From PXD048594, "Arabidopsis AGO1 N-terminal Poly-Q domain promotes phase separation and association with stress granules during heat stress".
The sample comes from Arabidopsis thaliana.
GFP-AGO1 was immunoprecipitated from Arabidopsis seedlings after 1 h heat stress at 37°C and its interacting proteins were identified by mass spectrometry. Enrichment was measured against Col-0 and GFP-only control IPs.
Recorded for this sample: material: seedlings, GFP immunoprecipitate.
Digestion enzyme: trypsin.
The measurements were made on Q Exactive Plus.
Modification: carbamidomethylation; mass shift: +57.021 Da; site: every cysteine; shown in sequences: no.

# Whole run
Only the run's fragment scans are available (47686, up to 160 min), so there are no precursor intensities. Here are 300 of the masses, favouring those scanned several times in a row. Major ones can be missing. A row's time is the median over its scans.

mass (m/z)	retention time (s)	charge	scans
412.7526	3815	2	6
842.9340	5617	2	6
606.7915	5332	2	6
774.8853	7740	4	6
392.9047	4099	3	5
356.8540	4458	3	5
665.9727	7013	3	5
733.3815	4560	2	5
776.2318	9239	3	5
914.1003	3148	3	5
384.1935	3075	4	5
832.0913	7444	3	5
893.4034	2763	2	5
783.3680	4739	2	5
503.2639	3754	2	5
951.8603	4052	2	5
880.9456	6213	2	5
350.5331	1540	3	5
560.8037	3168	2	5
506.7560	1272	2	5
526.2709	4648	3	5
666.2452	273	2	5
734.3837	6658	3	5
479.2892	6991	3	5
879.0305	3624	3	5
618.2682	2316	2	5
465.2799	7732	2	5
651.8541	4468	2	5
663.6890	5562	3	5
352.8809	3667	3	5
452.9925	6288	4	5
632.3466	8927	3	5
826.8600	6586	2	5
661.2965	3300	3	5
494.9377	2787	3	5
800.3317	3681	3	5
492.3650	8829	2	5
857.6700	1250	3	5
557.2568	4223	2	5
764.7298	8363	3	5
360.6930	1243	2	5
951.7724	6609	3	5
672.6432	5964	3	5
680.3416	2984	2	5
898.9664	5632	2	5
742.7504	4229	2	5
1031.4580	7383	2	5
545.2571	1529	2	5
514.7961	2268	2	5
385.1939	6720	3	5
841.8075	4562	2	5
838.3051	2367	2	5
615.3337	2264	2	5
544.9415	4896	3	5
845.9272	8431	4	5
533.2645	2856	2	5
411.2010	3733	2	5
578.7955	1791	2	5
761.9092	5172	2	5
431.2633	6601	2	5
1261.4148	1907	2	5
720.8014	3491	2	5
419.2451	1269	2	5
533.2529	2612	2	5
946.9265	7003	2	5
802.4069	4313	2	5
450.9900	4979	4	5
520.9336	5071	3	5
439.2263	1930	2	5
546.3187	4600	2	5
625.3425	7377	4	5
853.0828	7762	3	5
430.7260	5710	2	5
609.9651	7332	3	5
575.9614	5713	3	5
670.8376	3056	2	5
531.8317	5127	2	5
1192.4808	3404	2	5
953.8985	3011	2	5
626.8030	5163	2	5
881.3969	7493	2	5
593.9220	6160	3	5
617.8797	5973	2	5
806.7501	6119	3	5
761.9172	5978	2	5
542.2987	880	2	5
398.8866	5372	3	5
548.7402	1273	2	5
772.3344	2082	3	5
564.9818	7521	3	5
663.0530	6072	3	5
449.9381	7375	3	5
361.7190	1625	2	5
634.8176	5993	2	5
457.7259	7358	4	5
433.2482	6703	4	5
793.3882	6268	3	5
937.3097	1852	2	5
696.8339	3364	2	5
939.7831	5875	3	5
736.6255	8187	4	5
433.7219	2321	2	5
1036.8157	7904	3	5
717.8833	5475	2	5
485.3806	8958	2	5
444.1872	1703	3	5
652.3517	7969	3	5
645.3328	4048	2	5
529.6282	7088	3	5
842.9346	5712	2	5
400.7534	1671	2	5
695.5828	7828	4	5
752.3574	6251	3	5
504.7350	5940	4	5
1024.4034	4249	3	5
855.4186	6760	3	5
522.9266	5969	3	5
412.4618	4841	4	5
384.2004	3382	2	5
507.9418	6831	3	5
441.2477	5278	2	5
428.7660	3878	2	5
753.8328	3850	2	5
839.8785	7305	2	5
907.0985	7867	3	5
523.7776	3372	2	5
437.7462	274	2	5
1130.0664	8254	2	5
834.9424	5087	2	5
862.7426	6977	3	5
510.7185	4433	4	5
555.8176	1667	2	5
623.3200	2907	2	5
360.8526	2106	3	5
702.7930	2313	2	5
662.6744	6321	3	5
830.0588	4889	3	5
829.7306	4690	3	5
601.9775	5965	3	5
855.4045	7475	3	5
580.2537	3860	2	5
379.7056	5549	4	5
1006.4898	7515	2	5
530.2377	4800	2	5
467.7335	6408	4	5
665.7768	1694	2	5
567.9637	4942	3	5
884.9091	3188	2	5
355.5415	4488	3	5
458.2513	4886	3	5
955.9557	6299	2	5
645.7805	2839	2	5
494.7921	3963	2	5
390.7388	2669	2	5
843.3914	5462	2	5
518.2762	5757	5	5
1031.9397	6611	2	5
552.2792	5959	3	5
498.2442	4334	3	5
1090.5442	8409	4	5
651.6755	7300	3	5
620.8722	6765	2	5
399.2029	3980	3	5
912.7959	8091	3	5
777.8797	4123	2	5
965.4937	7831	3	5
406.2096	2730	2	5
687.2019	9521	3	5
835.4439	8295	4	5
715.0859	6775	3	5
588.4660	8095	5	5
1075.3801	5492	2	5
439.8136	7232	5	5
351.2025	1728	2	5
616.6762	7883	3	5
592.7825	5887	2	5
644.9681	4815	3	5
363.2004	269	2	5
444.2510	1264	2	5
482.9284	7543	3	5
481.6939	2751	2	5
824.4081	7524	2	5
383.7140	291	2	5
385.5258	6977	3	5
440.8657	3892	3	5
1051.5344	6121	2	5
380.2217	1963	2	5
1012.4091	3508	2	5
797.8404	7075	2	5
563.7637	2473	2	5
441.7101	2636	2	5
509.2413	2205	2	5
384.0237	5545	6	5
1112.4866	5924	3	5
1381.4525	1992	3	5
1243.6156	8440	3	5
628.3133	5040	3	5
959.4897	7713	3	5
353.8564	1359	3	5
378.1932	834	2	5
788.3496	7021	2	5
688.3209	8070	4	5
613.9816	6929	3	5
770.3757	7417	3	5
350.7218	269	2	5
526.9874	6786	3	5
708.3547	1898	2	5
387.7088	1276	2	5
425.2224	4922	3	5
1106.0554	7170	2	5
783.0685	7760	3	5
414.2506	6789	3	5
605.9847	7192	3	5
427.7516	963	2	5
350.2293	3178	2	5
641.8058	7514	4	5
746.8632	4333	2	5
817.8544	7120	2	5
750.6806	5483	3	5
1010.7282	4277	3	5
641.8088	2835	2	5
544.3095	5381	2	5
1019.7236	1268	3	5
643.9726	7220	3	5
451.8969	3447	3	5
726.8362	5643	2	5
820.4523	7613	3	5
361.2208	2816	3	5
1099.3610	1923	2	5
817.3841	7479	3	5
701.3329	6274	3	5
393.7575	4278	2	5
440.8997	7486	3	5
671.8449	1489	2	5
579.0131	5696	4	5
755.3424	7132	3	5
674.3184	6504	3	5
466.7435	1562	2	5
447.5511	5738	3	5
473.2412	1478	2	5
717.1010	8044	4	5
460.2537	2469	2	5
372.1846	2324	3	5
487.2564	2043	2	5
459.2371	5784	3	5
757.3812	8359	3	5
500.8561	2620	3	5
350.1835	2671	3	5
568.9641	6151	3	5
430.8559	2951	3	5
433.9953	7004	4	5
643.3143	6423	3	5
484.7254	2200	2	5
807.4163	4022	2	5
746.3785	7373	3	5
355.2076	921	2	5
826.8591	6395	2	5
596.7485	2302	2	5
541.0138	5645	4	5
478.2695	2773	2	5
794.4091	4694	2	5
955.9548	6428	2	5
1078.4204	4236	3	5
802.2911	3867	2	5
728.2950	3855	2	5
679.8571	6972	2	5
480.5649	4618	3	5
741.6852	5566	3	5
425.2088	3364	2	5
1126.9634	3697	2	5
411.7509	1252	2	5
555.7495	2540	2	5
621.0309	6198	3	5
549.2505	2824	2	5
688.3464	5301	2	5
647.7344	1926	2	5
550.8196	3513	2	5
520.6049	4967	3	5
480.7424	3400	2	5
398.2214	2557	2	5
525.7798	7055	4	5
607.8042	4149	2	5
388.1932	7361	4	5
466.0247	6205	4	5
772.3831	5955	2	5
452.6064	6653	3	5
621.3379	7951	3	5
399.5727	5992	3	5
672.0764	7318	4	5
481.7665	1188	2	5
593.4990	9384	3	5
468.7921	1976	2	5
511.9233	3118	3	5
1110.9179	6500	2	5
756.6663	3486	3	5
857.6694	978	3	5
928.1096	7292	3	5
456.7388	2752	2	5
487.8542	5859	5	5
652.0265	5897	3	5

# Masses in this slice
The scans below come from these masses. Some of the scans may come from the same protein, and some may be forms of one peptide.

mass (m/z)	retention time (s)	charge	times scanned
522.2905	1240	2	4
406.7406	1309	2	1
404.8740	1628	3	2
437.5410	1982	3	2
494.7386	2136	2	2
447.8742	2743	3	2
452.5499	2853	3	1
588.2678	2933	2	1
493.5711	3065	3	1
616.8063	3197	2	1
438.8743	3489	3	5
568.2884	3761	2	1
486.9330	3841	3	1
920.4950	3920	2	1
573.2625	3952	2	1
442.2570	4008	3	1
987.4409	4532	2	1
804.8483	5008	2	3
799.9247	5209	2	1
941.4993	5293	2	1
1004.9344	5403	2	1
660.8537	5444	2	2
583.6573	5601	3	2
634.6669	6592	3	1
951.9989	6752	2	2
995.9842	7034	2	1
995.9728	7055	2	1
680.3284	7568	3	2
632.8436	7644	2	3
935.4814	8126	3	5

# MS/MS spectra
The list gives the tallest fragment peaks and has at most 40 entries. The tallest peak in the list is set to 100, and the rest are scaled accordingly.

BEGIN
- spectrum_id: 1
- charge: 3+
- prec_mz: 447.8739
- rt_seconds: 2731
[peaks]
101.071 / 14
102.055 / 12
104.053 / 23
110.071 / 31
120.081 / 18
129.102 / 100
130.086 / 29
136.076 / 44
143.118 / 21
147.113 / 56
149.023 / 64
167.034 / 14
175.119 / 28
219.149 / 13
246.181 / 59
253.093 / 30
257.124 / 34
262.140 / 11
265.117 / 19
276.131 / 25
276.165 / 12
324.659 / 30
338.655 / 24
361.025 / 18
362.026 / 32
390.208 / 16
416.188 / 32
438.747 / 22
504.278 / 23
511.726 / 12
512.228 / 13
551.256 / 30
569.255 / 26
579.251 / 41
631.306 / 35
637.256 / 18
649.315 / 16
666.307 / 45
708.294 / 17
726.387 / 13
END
Call: GSDRYPPGSYDK
Confidence: high, 99%
From: Glycine-rich RNA-binding protein RZ1C (RZ1C, Q8RWN5)
Identified fragments:
147.11 y1
262.14 y2
512.23 y4
569.26 y5
666.31 y6
416.19 b4
579.25 b5
338.66 b6^2
129.10 y1-H2O
130.09 y1-NH3
551.26 a5
136.08 immonium Y

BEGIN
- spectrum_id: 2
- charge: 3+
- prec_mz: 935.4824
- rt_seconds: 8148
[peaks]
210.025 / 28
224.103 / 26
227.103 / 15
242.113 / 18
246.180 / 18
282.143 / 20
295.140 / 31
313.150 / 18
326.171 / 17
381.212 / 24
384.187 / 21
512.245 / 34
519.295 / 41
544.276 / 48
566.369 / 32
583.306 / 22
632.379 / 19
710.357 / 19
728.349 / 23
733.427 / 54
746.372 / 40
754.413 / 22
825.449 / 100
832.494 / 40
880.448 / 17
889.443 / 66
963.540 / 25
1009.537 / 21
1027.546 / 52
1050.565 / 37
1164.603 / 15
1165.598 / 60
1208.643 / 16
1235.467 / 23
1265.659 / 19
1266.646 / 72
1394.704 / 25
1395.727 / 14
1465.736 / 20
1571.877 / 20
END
Call: none found

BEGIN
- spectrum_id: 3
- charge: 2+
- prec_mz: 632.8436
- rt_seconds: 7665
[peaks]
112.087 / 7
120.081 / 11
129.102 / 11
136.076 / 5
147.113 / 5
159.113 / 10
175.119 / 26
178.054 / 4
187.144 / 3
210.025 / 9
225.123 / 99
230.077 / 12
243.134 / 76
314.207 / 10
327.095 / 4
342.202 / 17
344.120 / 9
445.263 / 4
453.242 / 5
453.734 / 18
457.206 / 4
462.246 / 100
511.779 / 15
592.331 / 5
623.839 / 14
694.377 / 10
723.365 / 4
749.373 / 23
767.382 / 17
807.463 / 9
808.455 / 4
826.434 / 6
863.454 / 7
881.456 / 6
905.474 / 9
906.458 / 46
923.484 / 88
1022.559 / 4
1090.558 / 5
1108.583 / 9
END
Call: [Acetyl]-SLVPSFFGGRR
Confidence: high, 99%
From: 17.4 kDa class I heat shock protein (HSP17.4A, P19036)
Identified fragments:
175.12 y1
445.26 y4
592.33 y5
826.43 y7
923.48 y8
462.25 y8^2
1022.56 y9
511.78 y9^2
243.13 b2
342.20 b3
1090.56 b10
905.47 y8-H2O
906.46 y8-NH3
453.24 y8-H2O^2
453.73 y8-NH3^2
225.12 b2-H2O
314.21 a3
623.84 prec-H2O^2
112.09 immonium R-NH3
120.08 immonium F

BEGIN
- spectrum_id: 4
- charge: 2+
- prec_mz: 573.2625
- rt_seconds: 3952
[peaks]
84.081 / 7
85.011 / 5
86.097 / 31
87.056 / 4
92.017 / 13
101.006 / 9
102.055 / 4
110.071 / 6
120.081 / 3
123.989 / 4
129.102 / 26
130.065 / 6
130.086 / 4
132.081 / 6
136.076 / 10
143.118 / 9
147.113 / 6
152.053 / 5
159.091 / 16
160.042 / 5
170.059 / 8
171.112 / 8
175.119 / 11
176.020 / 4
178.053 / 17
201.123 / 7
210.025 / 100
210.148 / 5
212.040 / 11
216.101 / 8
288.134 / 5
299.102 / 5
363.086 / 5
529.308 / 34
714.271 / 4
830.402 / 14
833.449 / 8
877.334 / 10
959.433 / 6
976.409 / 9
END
Call: WEGEDPGISR
Confidence: high, 99%
From: Protein EMSY-LIKE 3 (EML3, F4K2F0)
Identified fragments:
175.12 y1
529.31 y5
830.40 y8
959.43 y9
714.27 b6
288.13 a2
86.10 immonium L/I
102.06 immonium E
159.09 immonium W

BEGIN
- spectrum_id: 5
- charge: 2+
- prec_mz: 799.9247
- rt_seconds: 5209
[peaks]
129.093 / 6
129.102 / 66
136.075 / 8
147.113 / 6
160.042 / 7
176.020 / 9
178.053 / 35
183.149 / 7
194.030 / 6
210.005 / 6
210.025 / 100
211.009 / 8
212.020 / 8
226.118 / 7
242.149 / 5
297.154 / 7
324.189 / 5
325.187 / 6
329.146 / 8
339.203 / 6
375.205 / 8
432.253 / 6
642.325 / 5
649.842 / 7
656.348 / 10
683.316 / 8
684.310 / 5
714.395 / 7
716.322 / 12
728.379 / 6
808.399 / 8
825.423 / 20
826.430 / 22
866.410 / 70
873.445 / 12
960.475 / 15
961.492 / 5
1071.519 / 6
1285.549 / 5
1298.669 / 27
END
Call: no peptide assigned

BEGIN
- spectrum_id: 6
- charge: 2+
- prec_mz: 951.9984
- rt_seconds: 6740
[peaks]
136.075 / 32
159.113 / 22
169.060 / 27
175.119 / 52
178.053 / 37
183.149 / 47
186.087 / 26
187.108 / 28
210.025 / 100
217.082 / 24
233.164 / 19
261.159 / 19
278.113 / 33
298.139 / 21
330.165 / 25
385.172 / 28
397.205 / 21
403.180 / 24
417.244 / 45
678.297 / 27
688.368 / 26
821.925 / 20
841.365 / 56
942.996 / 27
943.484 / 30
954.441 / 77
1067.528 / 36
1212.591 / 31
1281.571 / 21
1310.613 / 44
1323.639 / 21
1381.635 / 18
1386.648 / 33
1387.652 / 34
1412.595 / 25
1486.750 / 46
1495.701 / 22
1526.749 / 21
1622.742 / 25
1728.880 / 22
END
Call: IFVGGLSPEVTDRDLER
Confidence: fairly high, 90%
From: Glycine-rich RNA-binding protein RZ1C (RZ1C, Q8RWN5)
Identified fragments:
175.12 y1
688.37 y5
821.93 y15^2
261.16 b2
417.24 b4
1486.75 b14
1728.88 b16
1212.59 y10-NH3
1526.75 y14-NH3
233.16 a2
943.00 prec-H2O^2
943.48 prec-NH3^2
330.17 internal-EVT

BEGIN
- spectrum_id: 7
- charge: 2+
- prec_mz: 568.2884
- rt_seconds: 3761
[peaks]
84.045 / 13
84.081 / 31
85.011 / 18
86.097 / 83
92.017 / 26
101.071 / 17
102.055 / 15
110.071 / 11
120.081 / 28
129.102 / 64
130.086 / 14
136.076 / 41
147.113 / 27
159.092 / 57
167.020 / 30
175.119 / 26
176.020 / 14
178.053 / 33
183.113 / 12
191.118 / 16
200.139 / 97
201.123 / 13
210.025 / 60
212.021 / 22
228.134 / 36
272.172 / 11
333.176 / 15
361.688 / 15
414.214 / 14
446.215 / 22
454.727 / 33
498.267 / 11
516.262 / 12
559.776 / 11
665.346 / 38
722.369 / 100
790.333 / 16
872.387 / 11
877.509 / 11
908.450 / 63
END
Call: NLWGPQHQR
Confidence: fairly high, 90%
From: Probable xyloglucan endotransglucosylase/hydrolase protein 32 (XTH32, Q9SJL9)
Identified fragments:
175.12 y1
665.35 y5
333.18 y5^2
722.37 y6
361.69 y6^2
908.45 y7
454.73 y7^2
228.13 b2
414.21 b3
446.22 y7-NH3^2
200.14 a2
559.78 prec-NH3^2
84.05 immonium Q-NH3
86.10 immonium L/I
101.07 immonium Q
110.07 immonium H
159.09 immonium W

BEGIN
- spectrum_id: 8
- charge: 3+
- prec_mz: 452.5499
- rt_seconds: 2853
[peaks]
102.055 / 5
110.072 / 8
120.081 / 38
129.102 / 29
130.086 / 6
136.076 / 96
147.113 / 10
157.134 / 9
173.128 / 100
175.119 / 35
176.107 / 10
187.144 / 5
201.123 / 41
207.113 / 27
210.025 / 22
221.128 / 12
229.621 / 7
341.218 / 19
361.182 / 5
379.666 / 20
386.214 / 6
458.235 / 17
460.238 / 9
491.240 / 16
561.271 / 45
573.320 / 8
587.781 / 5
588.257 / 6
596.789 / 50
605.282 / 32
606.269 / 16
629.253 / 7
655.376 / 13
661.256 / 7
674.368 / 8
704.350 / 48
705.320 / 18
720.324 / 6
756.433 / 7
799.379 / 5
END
Call: YASDRYAAPADR
Confidence: high, 99%
From: Glycine-rich RNA-binding protein RZ1C (RZ1C, Q8RWN5)
Identified fragments:
175.12 y1
361.18 y3
458.24 y4
229.62 y4^2
460.24 y8^2
561.27 y10^2
596.79 y11^2
587.78 y11-H2O^2
207.11 a2
136.08 immonium Y

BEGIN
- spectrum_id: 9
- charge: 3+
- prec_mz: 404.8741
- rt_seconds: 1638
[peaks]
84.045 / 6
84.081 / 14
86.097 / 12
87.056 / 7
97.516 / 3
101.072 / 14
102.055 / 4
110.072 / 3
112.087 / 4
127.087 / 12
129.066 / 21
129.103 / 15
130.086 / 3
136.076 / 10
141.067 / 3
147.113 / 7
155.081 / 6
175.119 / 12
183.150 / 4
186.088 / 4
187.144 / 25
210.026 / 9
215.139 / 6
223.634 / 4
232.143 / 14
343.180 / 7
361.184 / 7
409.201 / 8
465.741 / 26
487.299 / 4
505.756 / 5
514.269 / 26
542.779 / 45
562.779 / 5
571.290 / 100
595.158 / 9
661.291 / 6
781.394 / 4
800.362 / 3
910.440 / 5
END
Call: AGGPIRGGGEEGR
Confidence: high, 99%
From: Glycine-rich RNA-binding protein RZ1C (RZ1C, Q8RWN5)
Identified fragments:
175.12 y1
232.14 y2
361.18 y3
661.29 y7
409.20 y8^2
465.74 y9^2
514.27 y10^2
343.18 y10^3
542.78 y11^2
571.29 y12^2
129.07 b2
186.09 b3
800.36 y8-NH3
505.76 y10-NH3^2
562.78 y12-NH3^2
101.07 a2
127.09 internal-GP-CO
155.08 internal-GP
84.05 immonium E-H2O
86.10 immonium L/I
102.06 immonium E
112.09 immonium R-NH3

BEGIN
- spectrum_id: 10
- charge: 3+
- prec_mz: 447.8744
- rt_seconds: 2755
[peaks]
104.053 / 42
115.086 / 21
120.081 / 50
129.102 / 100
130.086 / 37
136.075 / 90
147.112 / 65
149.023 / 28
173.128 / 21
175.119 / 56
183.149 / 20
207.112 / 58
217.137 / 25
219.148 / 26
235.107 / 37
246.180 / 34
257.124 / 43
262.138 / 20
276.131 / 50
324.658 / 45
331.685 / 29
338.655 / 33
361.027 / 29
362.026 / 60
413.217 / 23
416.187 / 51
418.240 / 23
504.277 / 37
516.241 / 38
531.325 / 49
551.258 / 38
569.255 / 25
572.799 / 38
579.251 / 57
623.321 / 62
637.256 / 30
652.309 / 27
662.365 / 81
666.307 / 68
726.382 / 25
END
Same precursor as scan 1 and at about the same time. The peaks in common include that scan's b4, b5, b6^2, y1, y2, y5 and y6.
Call: GSDRYPPGSYDK
Confidence: high, 99%
From: Glycine-rich RNA-binding protein RZ1C (RZ1C, Q8RWN5)
Identified fragments:
147.11 y1
262.14 y2
569.26 y5
666.31 y6
416.19 b4
579.25 b5
338.66 b6^2
129.10 y1-H2O
130.09 y1-NH3
551.26 a5
136.08 immonium Y

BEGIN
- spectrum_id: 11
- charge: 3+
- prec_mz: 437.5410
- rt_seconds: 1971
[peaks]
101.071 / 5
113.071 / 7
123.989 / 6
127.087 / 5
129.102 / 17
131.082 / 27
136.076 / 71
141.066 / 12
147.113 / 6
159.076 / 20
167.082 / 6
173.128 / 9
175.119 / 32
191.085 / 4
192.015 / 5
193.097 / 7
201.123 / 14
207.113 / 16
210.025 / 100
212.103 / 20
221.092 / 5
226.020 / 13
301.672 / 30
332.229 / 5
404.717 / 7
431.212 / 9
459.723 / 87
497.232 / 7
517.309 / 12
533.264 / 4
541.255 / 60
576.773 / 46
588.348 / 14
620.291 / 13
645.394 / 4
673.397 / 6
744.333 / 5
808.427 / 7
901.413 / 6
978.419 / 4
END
Call: ASAYGGSDGRVDR
Confidence: high, 99%
From: Glycine-rich RNA-binding protein RZ1C (RZ1C, Q8RWN5)
Identified fragments:
175.12 y1
301.67 y5^2
431.21 y8^2
459.72 y9^2
541.26 y10^2
576.77 y11^2
620.29 y12^2
159.08 b2
901.41 y9-NH3
141.07 b2-H2O
212.10 b3-H2O
131.08 a2
193.10 internal-YG-CO
221.09 internal-YG
136.08 immonium Y

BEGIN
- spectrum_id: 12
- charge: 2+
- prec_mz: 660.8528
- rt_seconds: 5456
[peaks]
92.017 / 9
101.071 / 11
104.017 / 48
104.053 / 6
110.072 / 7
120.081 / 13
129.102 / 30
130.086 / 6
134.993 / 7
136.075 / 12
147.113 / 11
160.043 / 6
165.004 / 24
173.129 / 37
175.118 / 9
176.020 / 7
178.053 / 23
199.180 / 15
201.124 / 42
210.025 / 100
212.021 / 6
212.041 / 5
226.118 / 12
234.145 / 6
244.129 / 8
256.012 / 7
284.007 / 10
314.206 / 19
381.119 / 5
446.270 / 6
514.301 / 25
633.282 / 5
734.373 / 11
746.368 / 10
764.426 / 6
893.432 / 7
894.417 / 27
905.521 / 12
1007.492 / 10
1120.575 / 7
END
Call: TVLICGYPNVGK
Confidence: high, 99%
From: Nucleolar GTP-binding protein 1 (At1g50920, Q9C6I8)
Identified fragments:
147.11 y1
514.30 y5
734.37 y7
894.42 y8
1007.49 y9
1120.58 y10
201.12 b2
314.21 b3
129.10 y1-H2O
130.09 y1-NH3
173.13 a2
381.12 internal-CGY
136.08 immonium Y

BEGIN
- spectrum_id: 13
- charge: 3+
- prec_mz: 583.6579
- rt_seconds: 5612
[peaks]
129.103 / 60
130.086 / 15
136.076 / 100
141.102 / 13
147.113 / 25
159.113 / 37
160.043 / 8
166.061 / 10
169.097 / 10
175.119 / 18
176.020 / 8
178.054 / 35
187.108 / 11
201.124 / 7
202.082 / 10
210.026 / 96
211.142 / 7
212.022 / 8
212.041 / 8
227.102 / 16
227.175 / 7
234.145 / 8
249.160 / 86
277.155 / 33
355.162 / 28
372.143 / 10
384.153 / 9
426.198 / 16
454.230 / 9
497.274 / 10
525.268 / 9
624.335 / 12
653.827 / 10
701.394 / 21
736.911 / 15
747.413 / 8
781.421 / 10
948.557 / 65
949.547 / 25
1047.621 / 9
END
Call: YIAPEQVPVKYGGLSK
Confidence: fairly high, 90%
From: Patellin-1 (PATL1, Q56WK6)
Identified fragments:
147.11 y1
234.15 y2
624.34 y6
948.56 y9
1047.62 y10
701.39 y13^2
736.91 y14^2
277.16 b2
129.10 y1-H2O
130.09 y1-NH3
249.16 a2
141.10 internal-AP-CO
169.10 internal-AP
201.12 internal-LS
227.10 internal-PE
355.16 internal-PEQ
426.20 internal-APEQ
454.23 internal-PEQV
136.08 immonium Y

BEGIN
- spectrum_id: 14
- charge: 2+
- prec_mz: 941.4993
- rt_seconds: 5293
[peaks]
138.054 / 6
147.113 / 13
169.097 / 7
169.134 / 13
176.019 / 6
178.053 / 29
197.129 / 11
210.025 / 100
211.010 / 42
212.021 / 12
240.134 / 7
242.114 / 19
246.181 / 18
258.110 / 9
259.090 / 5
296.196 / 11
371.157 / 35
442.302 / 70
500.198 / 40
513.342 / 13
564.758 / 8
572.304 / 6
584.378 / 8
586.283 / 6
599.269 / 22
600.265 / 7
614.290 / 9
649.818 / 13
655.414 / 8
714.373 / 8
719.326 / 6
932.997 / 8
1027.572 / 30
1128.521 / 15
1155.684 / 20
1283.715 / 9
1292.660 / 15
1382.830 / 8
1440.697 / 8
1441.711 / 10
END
Call: [Acetyl]-AQEEVQKSADVAAAPVVK
Confidence: high, 99%
From: Patellin-1 (PATL1, Q56WK6)
Identified fragments:
147.11 y1
246.18 y2
442.30 y4
513.34 y5
584.38 y6
655.41 y7
1027.57 y11
1155.68 y12
1283.72 y13
242.11 b2
371.16 b3
500.20 b4
599.27 b5
1128.52 b10
564.76 b10^2
614.29 b11^2
649.82 b12^2
1440.70 b14
933.00 prec-NH3^2
169.10 internal-AP
169.13 internal-PV-CO
197.13 internal-PV
240.13 internal-AAP
258.11 internal-QE
296.20 internal-PVV
1441.71 b14 iso1

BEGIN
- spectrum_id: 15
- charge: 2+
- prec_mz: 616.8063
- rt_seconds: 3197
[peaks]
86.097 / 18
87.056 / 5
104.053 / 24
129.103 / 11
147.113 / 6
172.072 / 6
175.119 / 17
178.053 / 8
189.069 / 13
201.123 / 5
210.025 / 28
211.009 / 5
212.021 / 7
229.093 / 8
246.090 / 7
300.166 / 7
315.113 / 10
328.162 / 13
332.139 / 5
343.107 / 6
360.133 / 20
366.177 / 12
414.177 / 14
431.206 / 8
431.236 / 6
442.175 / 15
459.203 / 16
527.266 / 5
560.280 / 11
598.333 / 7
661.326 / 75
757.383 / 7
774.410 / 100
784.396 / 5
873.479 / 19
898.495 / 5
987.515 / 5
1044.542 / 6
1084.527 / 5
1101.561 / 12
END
Call: MGGNVITEQQR
Confidence: high, 99%
From: Carbon catabolite repressor protein 4 homolog 1 (CCR4-1, Q8W0Z9)
Identified fragments:
175.12 y1
431.24 y3
560.28 y4
661.33 y5
774.41 y6
873.48 y7
987.52 y8
1044.54 y9
1101.56 y10
189.07 b2
246.09 b3
360.13 b4
459.20 b5
757.38 y6-NH3
1084.53 y10-NH3
343.11 b4-NH3
442.18 b5-NH3
332.14 a4
431.21 a5
172.07 internal-GN
229.09 internal-GGN
328.16 internal-GGNV
86.10 immonium L/I
87.06 immonium N
104.05 immonium M

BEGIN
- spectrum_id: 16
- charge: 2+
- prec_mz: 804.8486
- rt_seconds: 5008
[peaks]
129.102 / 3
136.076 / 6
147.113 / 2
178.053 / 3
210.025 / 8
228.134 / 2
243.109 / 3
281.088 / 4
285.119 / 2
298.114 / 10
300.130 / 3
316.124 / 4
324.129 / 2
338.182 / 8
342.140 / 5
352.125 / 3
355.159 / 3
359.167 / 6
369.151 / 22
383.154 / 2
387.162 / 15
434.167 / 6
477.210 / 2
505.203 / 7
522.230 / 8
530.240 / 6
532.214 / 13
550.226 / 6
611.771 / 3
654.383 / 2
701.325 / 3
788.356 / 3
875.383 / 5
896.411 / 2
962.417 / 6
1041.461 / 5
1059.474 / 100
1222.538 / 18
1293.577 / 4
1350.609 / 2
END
Call: SGGGGAYPSSSTFDRY
Confidence: high, 99%
From: Glycine-rich RNA-binding protein RZ1C (RZ1C, Q8RWN5)
Identified fragments:
338.18 y2
701.33 y5
788.36 y6
875.38 y7
962.42 y8
1059.47 y9
530.24 y9^2
1222.54 y10
611.77 y10^2
1293.58 y11
316.12 b5
387.16 b6
550.23 b7
1041.46 y9-H2O
298.11 b5-H2O
369.15 b6-H2O
532.21 b7-H2O
359.17 a6
522.23 a7
243.11 internal-GGGA
136.08 immonium Y

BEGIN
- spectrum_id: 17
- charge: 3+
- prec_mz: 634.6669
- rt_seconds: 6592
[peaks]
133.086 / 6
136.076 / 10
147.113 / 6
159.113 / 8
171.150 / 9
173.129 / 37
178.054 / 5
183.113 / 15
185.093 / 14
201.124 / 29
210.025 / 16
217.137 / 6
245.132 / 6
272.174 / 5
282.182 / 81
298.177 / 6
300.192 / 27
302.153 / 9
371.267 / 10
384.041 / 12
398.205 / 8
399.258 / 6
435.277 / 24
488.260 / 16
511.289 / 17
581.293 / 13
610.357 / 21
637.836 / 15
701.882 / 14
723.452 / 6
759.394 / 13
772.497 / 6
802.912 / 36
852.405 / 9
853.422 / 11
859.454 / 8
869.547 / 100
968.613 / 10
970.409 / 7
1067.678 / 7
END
Call: [Acetyl]-AALSDKLADAYQNARPR
Confidence: high, 99%
From: S-adenosyl-L-methionine-dependent methyltransferases superfamily protein (At1g55450, F4I0B5)
Identified fragments:
272.17 y2
488.26 y8^2
637.84 y11^2
701.88 y12^2
759.39 y13^2
802.91 y14^2
859.45 y15^2
185.09 b2
298.18 b3
581.29 b11^2
136.08 immonium Y
Likely also present: VTVVPSAAALVIK (2+), giving y1 147.11, b2 201.12, b3 300.19, b4 399.26, y8 772.50, y9 869.55, y10 968.61, y11 1067.68

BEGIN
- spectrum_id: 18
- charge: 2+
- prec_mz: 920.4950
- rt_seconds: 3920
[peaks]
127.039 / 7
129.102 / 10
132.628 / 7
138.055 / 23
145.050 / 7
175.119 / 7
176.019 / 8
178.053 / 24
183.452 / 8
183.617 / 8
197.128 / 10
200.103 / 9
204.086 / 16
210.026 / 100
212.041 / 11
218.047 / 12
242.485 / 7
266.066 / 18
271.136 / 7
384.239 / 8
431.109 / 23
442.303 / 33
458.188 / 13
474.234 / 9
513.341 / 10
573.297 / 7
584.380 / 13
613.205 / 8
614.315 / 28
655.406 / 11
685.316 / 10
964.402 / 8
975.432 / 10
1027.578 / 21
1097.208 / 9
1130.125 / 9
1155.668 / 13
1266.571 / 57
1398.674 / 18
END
Compared with scan 14, this peptide measures about 42.01 Da lighter. Shared peaks include scan 14's y4, y5, y6, y7, y11 and y12. Moved by the same mass: that scan's b2 to 200.10, b4 to 458.19, b14 to 1398.67.
Call: AQEEVQKSADVAAAPVVK
Confidence: fairly high, 90%
From: Patellin-1 (PATL1, Q56WK6)
Identified fragments:
442.30 y4
513.34 y5
584.38 y6
655.41 y7
1027.58 y11
1155.67 y12
200.10 b2
458.19 b4
685.32 b6
1398.67 b14
129.10 y1-H2O

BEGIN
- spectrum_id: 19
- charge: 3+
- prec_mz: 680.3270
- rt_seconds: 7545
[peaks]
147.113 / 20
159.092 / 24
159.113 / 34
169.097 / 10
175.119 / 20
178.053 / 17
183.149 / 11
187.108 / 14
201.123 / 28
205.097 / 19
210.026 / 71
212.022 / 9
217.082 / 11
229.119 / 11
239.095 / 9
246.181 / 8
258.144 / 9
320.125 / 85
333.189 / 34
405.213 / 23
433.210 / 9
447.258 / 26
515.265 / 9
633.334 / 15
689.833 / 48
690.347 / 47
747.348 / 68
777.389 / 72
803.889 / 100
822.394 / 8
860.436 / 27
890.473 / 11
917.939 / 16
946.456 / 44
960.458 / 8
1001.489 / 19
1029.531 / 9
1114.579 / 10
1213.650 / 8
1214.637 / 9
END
Call: FGDILDCQIMLERDTGR
Confidence: high, 99%
From: Glycine-rich RNA-binding protein RZ1C (RZ1C, Q8RWN5)
Identified fragments:
175.12 y1
333.19 y3
689.83 y11^2
747.35 y12^2
803.89 y13^2
860.44 y14^2
917.94 y15^2
946.46 y16^2
205.10 b2
320.13 b3
433.21 b4
960.46 y8-NH3
405.21 a4
201.12 internal-DI-CO
217.08 internal-DT
229.12 internal-DI

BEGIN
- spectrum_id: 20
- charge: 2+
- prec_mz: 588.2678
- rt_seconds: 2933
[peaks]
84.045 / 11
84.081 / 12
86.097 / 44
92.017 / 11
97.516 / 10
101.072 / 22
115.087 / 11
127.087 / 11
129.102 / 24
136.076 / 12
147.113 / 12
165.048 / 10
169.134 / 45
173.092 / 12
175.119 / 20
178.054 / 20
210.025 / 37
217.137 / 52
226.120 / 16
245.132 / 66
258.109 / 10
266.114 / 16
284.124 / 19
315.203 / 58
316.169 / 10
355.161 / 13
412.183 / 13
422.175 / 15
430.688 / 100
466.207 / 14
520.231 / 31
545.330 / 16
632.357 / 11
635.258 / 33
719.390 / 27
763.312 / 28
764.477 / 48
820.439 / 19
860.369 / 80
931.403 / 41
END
Call: LMAPQDACNR
Confidence: high, 99%
From: Protein OBERON 2 (OBE2, Q9LUB7)
Identified fragments:
175.12 y1
520.23 y4
635.26 y5
763.31 y6
860.37 y7
430.69 y7^2
931.40 y8
466.21 y8^2
245.13 b2
316.17 b3
422.18 y7-NH3^2
217.14 a2
226.12 internal-PQ
412.18 internal-APQD
84.05 immonium Q-NH3
86.10 immonium L/I
101.07 immonium Q

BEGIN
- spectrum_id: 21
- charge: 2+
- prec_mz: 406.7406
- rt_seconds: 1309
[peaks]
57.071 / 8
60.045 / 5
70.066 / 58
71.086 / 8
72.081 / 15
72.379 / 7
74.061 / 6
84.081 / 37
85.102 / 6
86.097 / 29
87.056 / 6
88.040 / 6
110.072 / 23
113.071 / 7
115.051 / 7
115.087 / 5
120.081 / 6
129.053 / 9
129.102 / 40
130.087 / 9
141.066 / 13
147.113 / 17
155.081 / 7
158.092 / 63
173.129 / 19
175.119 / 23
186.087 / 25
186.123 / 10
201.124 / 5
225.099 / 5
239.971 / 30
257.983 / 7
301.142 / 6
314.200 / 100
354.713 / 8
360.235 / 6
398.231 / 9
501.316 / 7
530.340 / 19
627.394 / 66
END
Call: NAPGLGKR
Confidence: fairly high, 95%
From: Patellin-1 (PATL1, Q56WK6)
Identified fragments:
175.12 y1
360.24 y3
530.34 y5
627.39 y6
314.20 y6^2
186.09 b2
87.06 a1
158.09 a2
398.23 prec-NH3^2
155.08 internal-PG
186.12 internal-GK
70.07 immonium P
84.08 immonium K-NH3
86.10 immonium L/I

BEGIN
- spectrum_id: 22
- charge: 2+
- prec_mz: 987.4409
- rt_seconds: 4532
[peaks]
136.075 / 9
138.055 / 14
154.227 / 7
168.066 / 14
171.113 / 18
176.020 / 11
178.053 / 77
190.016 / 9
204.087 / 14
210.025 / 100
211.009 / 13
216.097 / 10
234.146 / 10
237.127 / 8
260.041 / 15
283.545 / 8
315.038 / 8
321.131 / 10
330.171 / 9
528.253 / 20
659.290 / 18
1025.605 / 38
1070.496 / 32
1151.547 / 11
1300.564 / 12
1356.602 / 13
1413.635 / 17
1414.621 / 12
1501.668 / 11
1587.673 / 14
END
Call: VASQSSGGGGDPSQVMMYSK at M+1
Confidence: fairly high, 90%
From: Protein OBERON 2 (OBE2, Q9LUB7)
Identified fragments:
234.15 y2
528.25 y4
659.29 y5
1070.50 y9
1356.60 y13
1413.64 y14
1587.67 y16
171.11 b2
136.08 immonium Y

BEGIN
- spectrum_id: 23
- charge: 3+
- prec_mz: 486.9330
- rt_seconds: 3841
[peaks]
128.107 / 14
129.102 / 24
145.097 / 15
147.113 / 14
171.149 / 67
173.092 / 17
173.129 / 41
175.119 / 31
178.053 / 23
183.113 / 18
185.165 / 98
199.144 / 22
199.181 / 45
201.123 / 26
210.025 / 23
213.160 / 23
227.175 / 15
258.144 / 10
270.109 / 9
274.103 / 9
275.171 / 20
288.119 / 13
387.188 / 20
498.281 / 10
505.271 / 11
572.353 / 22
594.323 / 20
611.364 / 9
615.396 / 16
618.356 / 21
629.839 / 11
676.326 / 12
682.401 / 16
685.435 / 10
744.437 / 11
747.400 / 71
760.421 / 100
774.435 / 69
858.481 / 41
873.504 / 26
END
Call: VTATDINEAQLKR
Confidence: high, 99%
From: S-adenosyl-L-methionine-dependent methyltransferases superfamily protein (At1g55450, F4I0B5)
Identified fragments:
175.12 y1
615.40 y5
744.44 y6
858.48 y7
594.32 y10^2
629.84 y11^2
201.12 b2
183.11 b2-H2O
173.13 a2

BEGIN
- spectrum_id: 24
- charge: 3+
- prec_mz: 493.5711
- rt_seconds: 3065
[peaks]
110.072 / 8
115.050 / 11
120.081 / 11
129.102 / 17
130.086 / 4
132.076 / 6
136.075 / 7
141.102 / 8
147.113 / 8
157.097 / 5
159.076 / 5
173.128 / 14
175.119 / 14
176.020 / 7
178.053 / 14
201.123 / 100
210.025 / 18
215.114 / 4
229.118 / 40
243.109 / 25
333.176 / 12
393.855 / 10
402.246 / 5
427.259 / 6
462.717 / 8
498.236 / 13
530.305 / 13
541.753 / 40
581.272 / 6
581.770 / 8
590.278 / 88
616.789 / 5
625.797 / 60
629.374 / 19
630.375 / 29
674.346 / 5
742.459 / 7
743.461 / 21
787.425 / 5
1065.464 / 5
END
Call: DIAPSAGSDRYGGGR
Confidence: high, 99%
From: Glycine-rich RNA-binding protein RZ1C (RZ1C, Q8RWN5)
Identified fragments:
175.12 y1
333.18 y6^2
462.72 y9^2
498.24 y10^2
541.75 y11^2
590.28 y12^2
393.86 y12^3
625.80 y13^2
229.12 b2
215.11 y2-NH3
1065.46 y11-NH3
581.27 y12-H2O^2
581.77 y12-NH3^2
616.79 y13-H2O^2
201.12 a2
115.05 internal-GG
159.08 internal-SA
136.08 immonium Y

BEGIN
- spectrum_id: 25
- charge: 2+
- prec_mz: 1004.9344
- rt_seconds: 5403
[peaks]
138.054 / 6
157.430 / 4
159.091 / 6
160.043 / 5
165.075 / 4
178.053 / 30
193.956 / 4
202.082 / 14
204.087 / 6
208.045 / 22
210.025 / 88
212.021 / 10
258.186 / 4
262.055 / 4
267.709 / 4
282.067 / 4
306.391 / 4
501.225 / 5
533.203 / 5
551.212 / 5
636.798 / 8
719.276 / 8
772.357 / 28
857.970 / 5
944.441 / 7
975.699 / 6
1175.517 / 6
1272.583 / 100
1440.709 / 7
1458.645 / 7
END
Call: SNFDSWPSGSATPANEEGR
Confidence: fairly high, 90%
From: Villin-3 (VLN3, O81645)
Identified fragments:
772.36 y7
944.44 y9
1175.52 y12
1272.58 y13
636.80 y13^2
1458.65 y14
202.08 b2
551.21 b5
533.20 b5-H2O
719.28 b6-H2O
159.09 immonium W

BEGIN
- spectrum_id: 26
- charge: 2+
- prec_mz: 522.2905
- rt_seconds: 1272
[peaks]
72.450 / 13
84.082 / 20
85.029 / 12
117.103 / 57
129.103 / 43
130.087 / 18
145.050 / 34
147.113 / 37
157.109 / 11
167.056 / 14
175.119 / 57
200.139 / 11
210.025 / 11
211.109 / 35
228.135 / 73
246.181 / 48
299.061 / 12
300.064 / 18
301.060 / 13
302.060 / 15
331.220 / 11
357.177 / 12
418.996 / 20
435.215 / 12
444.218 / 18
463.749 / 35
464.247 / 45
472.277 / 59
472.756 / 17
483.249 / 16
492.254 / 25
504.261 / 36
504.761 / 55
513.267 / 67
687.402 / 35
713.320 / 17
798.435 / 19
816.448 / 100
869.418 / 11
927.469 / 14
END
Call: VQESKPEVK
Confidence: high, 99%
From: 17.4 kDa class I heat shock protein (HSP17.4A, P19036)
Identified fragments:
147.11 y1
246.18 y2
472.28 y4
687.40 y6
816.45 y7
472.76 y8^2
228.14 b2
357.18 b3
129.10 y1-H2O
130.09 y1-NH3
798.44 y7-H2O
463.75 y8-H2O^2
464.25 y8-NH3^2
211.11 b2-NH3
200.14 a2
84.08 immonium K-NH3

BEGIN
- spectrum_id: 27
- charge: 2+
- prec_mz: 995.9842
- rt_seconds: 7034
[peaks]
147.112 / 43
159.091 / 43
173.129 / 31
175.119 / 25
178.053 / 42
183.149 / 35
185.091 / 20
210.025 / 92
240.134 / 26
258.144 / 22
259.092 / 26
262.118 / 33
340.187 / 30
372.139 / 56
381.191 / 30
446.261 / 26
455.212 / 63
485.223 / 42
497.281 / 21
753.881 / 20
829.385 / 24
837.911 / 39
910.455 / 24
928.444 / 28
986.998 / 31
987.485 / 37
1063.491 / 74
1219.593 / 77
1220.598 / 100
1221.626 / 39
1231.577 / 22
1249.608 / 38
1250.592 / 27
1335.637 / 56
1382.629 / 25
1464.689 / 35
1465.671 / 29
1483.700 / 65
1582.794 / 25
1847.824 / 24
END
Call: [Acetyl]-AEEIEKSVPTEESLMEK
Confidence: fairly high, 90%
From: Reticulon-like protein B5 (RTNLB5, O82352)
Identified fragments:
147.11 y1
1063.49 y9
1249.61 y11
753.88 y13^2
372.14 b3
485.22 b4
829.39 b7
928.44 b8
258.14 y2-H2O
1231.58 y11-H2O
910.46 b8-H2O
987.49 prec-NH3^2

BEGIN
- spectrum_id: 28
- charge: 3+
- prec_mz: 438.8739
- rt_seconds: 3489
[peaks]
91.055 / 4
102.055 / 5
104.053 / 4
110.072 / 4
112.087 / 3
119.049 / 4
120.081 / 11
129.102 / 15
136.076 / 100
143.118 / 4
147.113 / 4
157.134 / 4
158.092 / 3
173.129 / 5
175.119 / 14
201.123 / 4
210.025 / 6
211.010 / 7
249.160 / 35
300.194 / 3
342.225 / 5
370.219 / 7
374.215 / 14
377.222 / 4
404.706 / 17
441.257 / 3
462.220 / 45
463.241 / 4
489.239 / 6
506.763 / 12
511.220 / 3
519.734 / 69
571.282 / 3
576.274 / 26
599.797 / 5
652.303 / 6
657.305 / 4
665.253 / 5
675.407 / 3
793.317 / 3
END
Call: YIDDRYDGAAR
Confidence: high, 99%
From: Glycine-rich RNA-binding protein RZ1C (RZ1C, Q8RWN5)
Identified fragments:
175.12 y1
374.22 y4
489.24 y5
652.30 y6
404.71 y7^2
462.22 y8^2
519.73 y9^2
576.27 y10^2
158.09 y1-NH3
511.22 y9-NH3^2
249.16 a2
112.09 immonium R-NH3
136.08 immonium Y

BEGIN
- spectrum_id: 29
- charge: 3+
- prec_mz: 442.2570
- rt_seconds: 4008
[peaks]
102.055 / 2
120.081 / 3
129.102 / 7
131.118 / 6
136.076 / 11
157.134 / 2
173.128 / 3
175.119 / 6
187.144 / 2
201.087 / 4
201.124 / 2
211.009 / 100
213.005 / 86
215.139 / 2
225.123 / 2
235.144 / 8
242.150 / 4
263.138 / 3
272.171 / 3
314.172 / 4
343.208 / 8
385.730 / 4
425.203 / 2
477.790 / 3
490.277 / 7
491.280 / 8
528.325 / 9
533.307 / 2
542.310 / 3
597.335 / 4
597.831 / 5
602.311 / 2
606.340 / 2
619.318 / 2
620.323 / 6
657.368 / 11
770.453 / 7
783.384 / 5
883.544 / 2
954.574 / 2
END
Call: IQEALLEGKPAR
Confidence: high, 99%
From: Obg-like ATPase 1 (ENGD-2, F4I3J0)
Identified fragments:
175.12 y1
343.21 y3
528.33 y5
657.37 y6
770.45 y7
385.73 y7^2
883.54 y8
954.57 y9
477.79 y9^2
542.31 y10^2
606.34 y11^2
242.15 b2
533.31 y10-H2O^2
597.34 y11-H2O^2
597.83 y11-NH3^2
225.12 b2-NH3
425.20 b4-NH3
314.17 internal-EAL
102.06 immonium E

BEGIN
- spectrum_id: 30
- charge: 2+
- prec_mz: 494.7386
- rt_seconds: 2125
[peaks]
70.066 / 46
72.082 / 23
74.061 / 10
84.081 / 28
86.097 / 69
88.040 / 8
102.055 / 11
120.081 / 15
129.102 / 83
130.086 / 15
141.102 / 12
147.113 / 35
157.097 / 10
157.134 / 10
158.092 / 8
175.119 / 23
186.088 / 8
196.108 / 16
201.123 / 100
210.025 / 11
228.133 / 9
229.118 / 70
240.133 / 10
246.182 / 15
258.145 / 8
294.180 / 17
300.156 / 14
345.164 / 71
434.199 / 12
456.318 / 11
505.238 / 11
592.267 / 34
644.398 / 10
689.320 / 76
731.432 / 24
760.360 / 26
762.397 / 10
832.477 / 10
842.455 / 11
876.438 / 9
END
Compared with scan 24, the neutral mass is about 490.23 Da lighter. Shared peaks include scan 24's b2 and y1. Moved by the same mass, divided by the ion's charge: scan 24's y12^2 to 345.16 (y7^2 here).
Call: DIAPSAGSDR
Confidence: high, 99%
From: Glycine-rich RNA-binding protein RZ1C (RZ1C, Q8RWN5)
Identified fragments:
175.12 y1
434.20 y4
505.24 y5
592.27 y6
689.32 y7
345.16 y7^2
760.36 y8
229.12 b2
300.16 b3
158.09 y1-NH3
88.04 a1
201.12 a2
70.07 immonium P
86.10 immonium L/I

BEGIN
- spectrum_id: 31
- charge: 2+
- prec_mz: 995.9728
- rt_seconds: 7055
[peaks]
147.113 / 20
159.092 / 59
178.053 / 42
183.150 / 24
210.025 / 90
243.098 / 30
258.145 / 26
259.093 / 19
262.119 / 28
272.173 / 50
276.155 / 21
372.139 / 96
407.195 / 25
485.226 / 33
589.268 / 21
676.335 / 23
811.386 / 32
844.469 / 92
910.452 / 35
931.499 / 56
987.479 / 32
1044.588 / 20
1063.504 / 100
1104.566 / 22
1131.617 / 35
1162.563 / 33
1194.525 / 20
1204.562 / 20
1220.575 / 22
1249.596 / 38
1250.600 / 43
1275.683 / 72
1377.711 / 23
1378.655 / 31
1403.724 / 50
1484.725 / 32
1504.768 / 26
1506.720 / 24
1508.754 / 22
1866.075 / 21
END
The same precursor as scan 27 and at about the same time. The peaks in common include that scan's b3, b4, y1, y9 and y11.
Call: [Acetyl]-AEEIEKSVPTEESLMEK
Confidence: fairly high, 90%
From: Reticulon-like protein B5 (RTNLB5, O82352)
Identified fragments:
147.11 y1
276.16 y2
407.20 y3
1063.50 y9
1162.56 y10
1249.60 y11
1506.72 y13
243.10 b2
372.14 b3
485.23 b4
258.15 y2-H2O
811.39 b7-H2O
910.45 b8-H2O
1250.60 y11 iso1

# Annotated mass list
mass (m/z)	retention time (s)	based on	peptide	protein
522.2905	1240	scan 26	VQESKPEVK	HSP17.4A
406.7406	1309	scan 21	NAPGLGKR	PATL1
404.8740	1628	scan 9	AGGPIRGGGEEGR	RZ1C
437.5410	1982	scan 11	ASAYGGSDGRVDR	RZ1C
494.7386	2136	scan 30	DIAPSAGSDR	RZ1C
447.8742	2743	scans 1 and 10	GSDRYPPGSYDK	RZ1C
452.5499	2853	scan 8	YASDRYAAPADR	RZ1C
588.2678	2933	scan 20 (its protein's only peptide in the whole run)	LMAPQDACNR	OBE2 (rests on one peptide)
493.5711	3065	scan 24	DIAPSAGSDRYGGGR	RZ1C
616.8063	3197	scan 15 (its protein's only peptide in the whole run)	MGGNVITEQQR	CCR4-1 (rests on one peptide)
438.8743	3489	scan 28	YIDDRYDGAAR	RZ1C
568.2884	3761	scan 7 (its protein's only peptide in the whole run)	NLWGPQHQR	XTH32 (rests on one peptide)
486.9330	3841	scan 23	VTATDINEAQLKR	S-adenosyl-L-methionine-dependent methyltransferases superfamily protein (F4I0B5)
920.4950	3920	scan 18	AQEEVQKSADVAAAPVVK	PATL1
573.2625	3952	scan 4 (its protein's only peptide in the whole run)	WEGEDPGISR	EML3 (rests on one peptide)
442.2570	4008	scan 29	IQEALLEGKPAR	ENGD-2
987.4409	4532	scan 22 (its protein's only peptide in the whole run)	VASQSSGGGGDPSQVMMYSK at M+1	OBE2 (rests on one peptide)
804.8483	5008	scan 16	SGGGGAYPSSSTFDRY	RZ1C
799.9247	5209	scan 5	no label	-
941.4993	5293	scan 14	[Acetyl]-AQEEVQKSADVAAAPVVK	PATL1
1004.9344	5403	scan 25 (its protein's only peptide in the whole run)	SNFDSWPSGSATPANEEGR	VLN3 (rests on one peptide)
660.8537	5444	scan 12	TVLICGYPNVGK	At1g50920
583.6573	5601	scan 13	YIAPEQVPVKYGGLSK	PATL1
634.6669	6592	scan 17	[Acetyl]-AALSDKLADAYQNARPR	S-adenosyl-L-methionine-dependent methyltransferases superfamily protein (F4I0B5)
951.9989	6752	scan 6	IFVGGLSPEVTDRDLER	RZ1C
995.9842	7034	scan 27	[Acetyl]-AEEIEKSVPTEESLMEK	RTNLB5
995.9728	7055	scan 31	[Acetyl]-AEEIEKSVPTEESLMEK	RTNLB5
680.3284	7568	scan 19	FGDILDCQIMLERDTGR	RZ1C
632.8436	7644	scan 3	[Acetyl]-SLVPSFFGGRR	HSP17.4A
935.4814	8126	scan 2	no label	-

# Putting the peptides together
- Scans 1, 6, 8, 9, 10, 11, 16, 19, 24, 28 and 30: 10 peptides of Glycine-rich RNA-binding protein RZ1C (RZ1C, Q8RWN5). These scans cover residues 9-25, 30-46, 159-171, 184-194, 213-224, 234-245, 252-279 and 295-310 of its 310 residues.
- Scans 3 and 26: 2 peptides of 17.4 kDa class I heat shock protein (HSP17.4A, P19036). These scans cover residues 2-12 and 142-150 of its 156 residues.
- Scans 13, 14, 18 and 21: 3 peptides of Patellin-1 (PATL1, Q56WK6). These scans cover residues 2-19, 375-382 and 450-465 of its 573 residues.
- Scans 17 and 23: 2 peptides of S-adenosyl-L-methionine-dependent methyltransferases superfamily protein (At1g55450, F4I0B5). These scans cover residues 2-18 and 67-79 of its 320 residues.
- Scans 20 and 22: 2 peptides of Protein OBERON 2 (OBE2, Q9LUB7). These scans cover residues 383-392 and 527-546 of its 574 residues.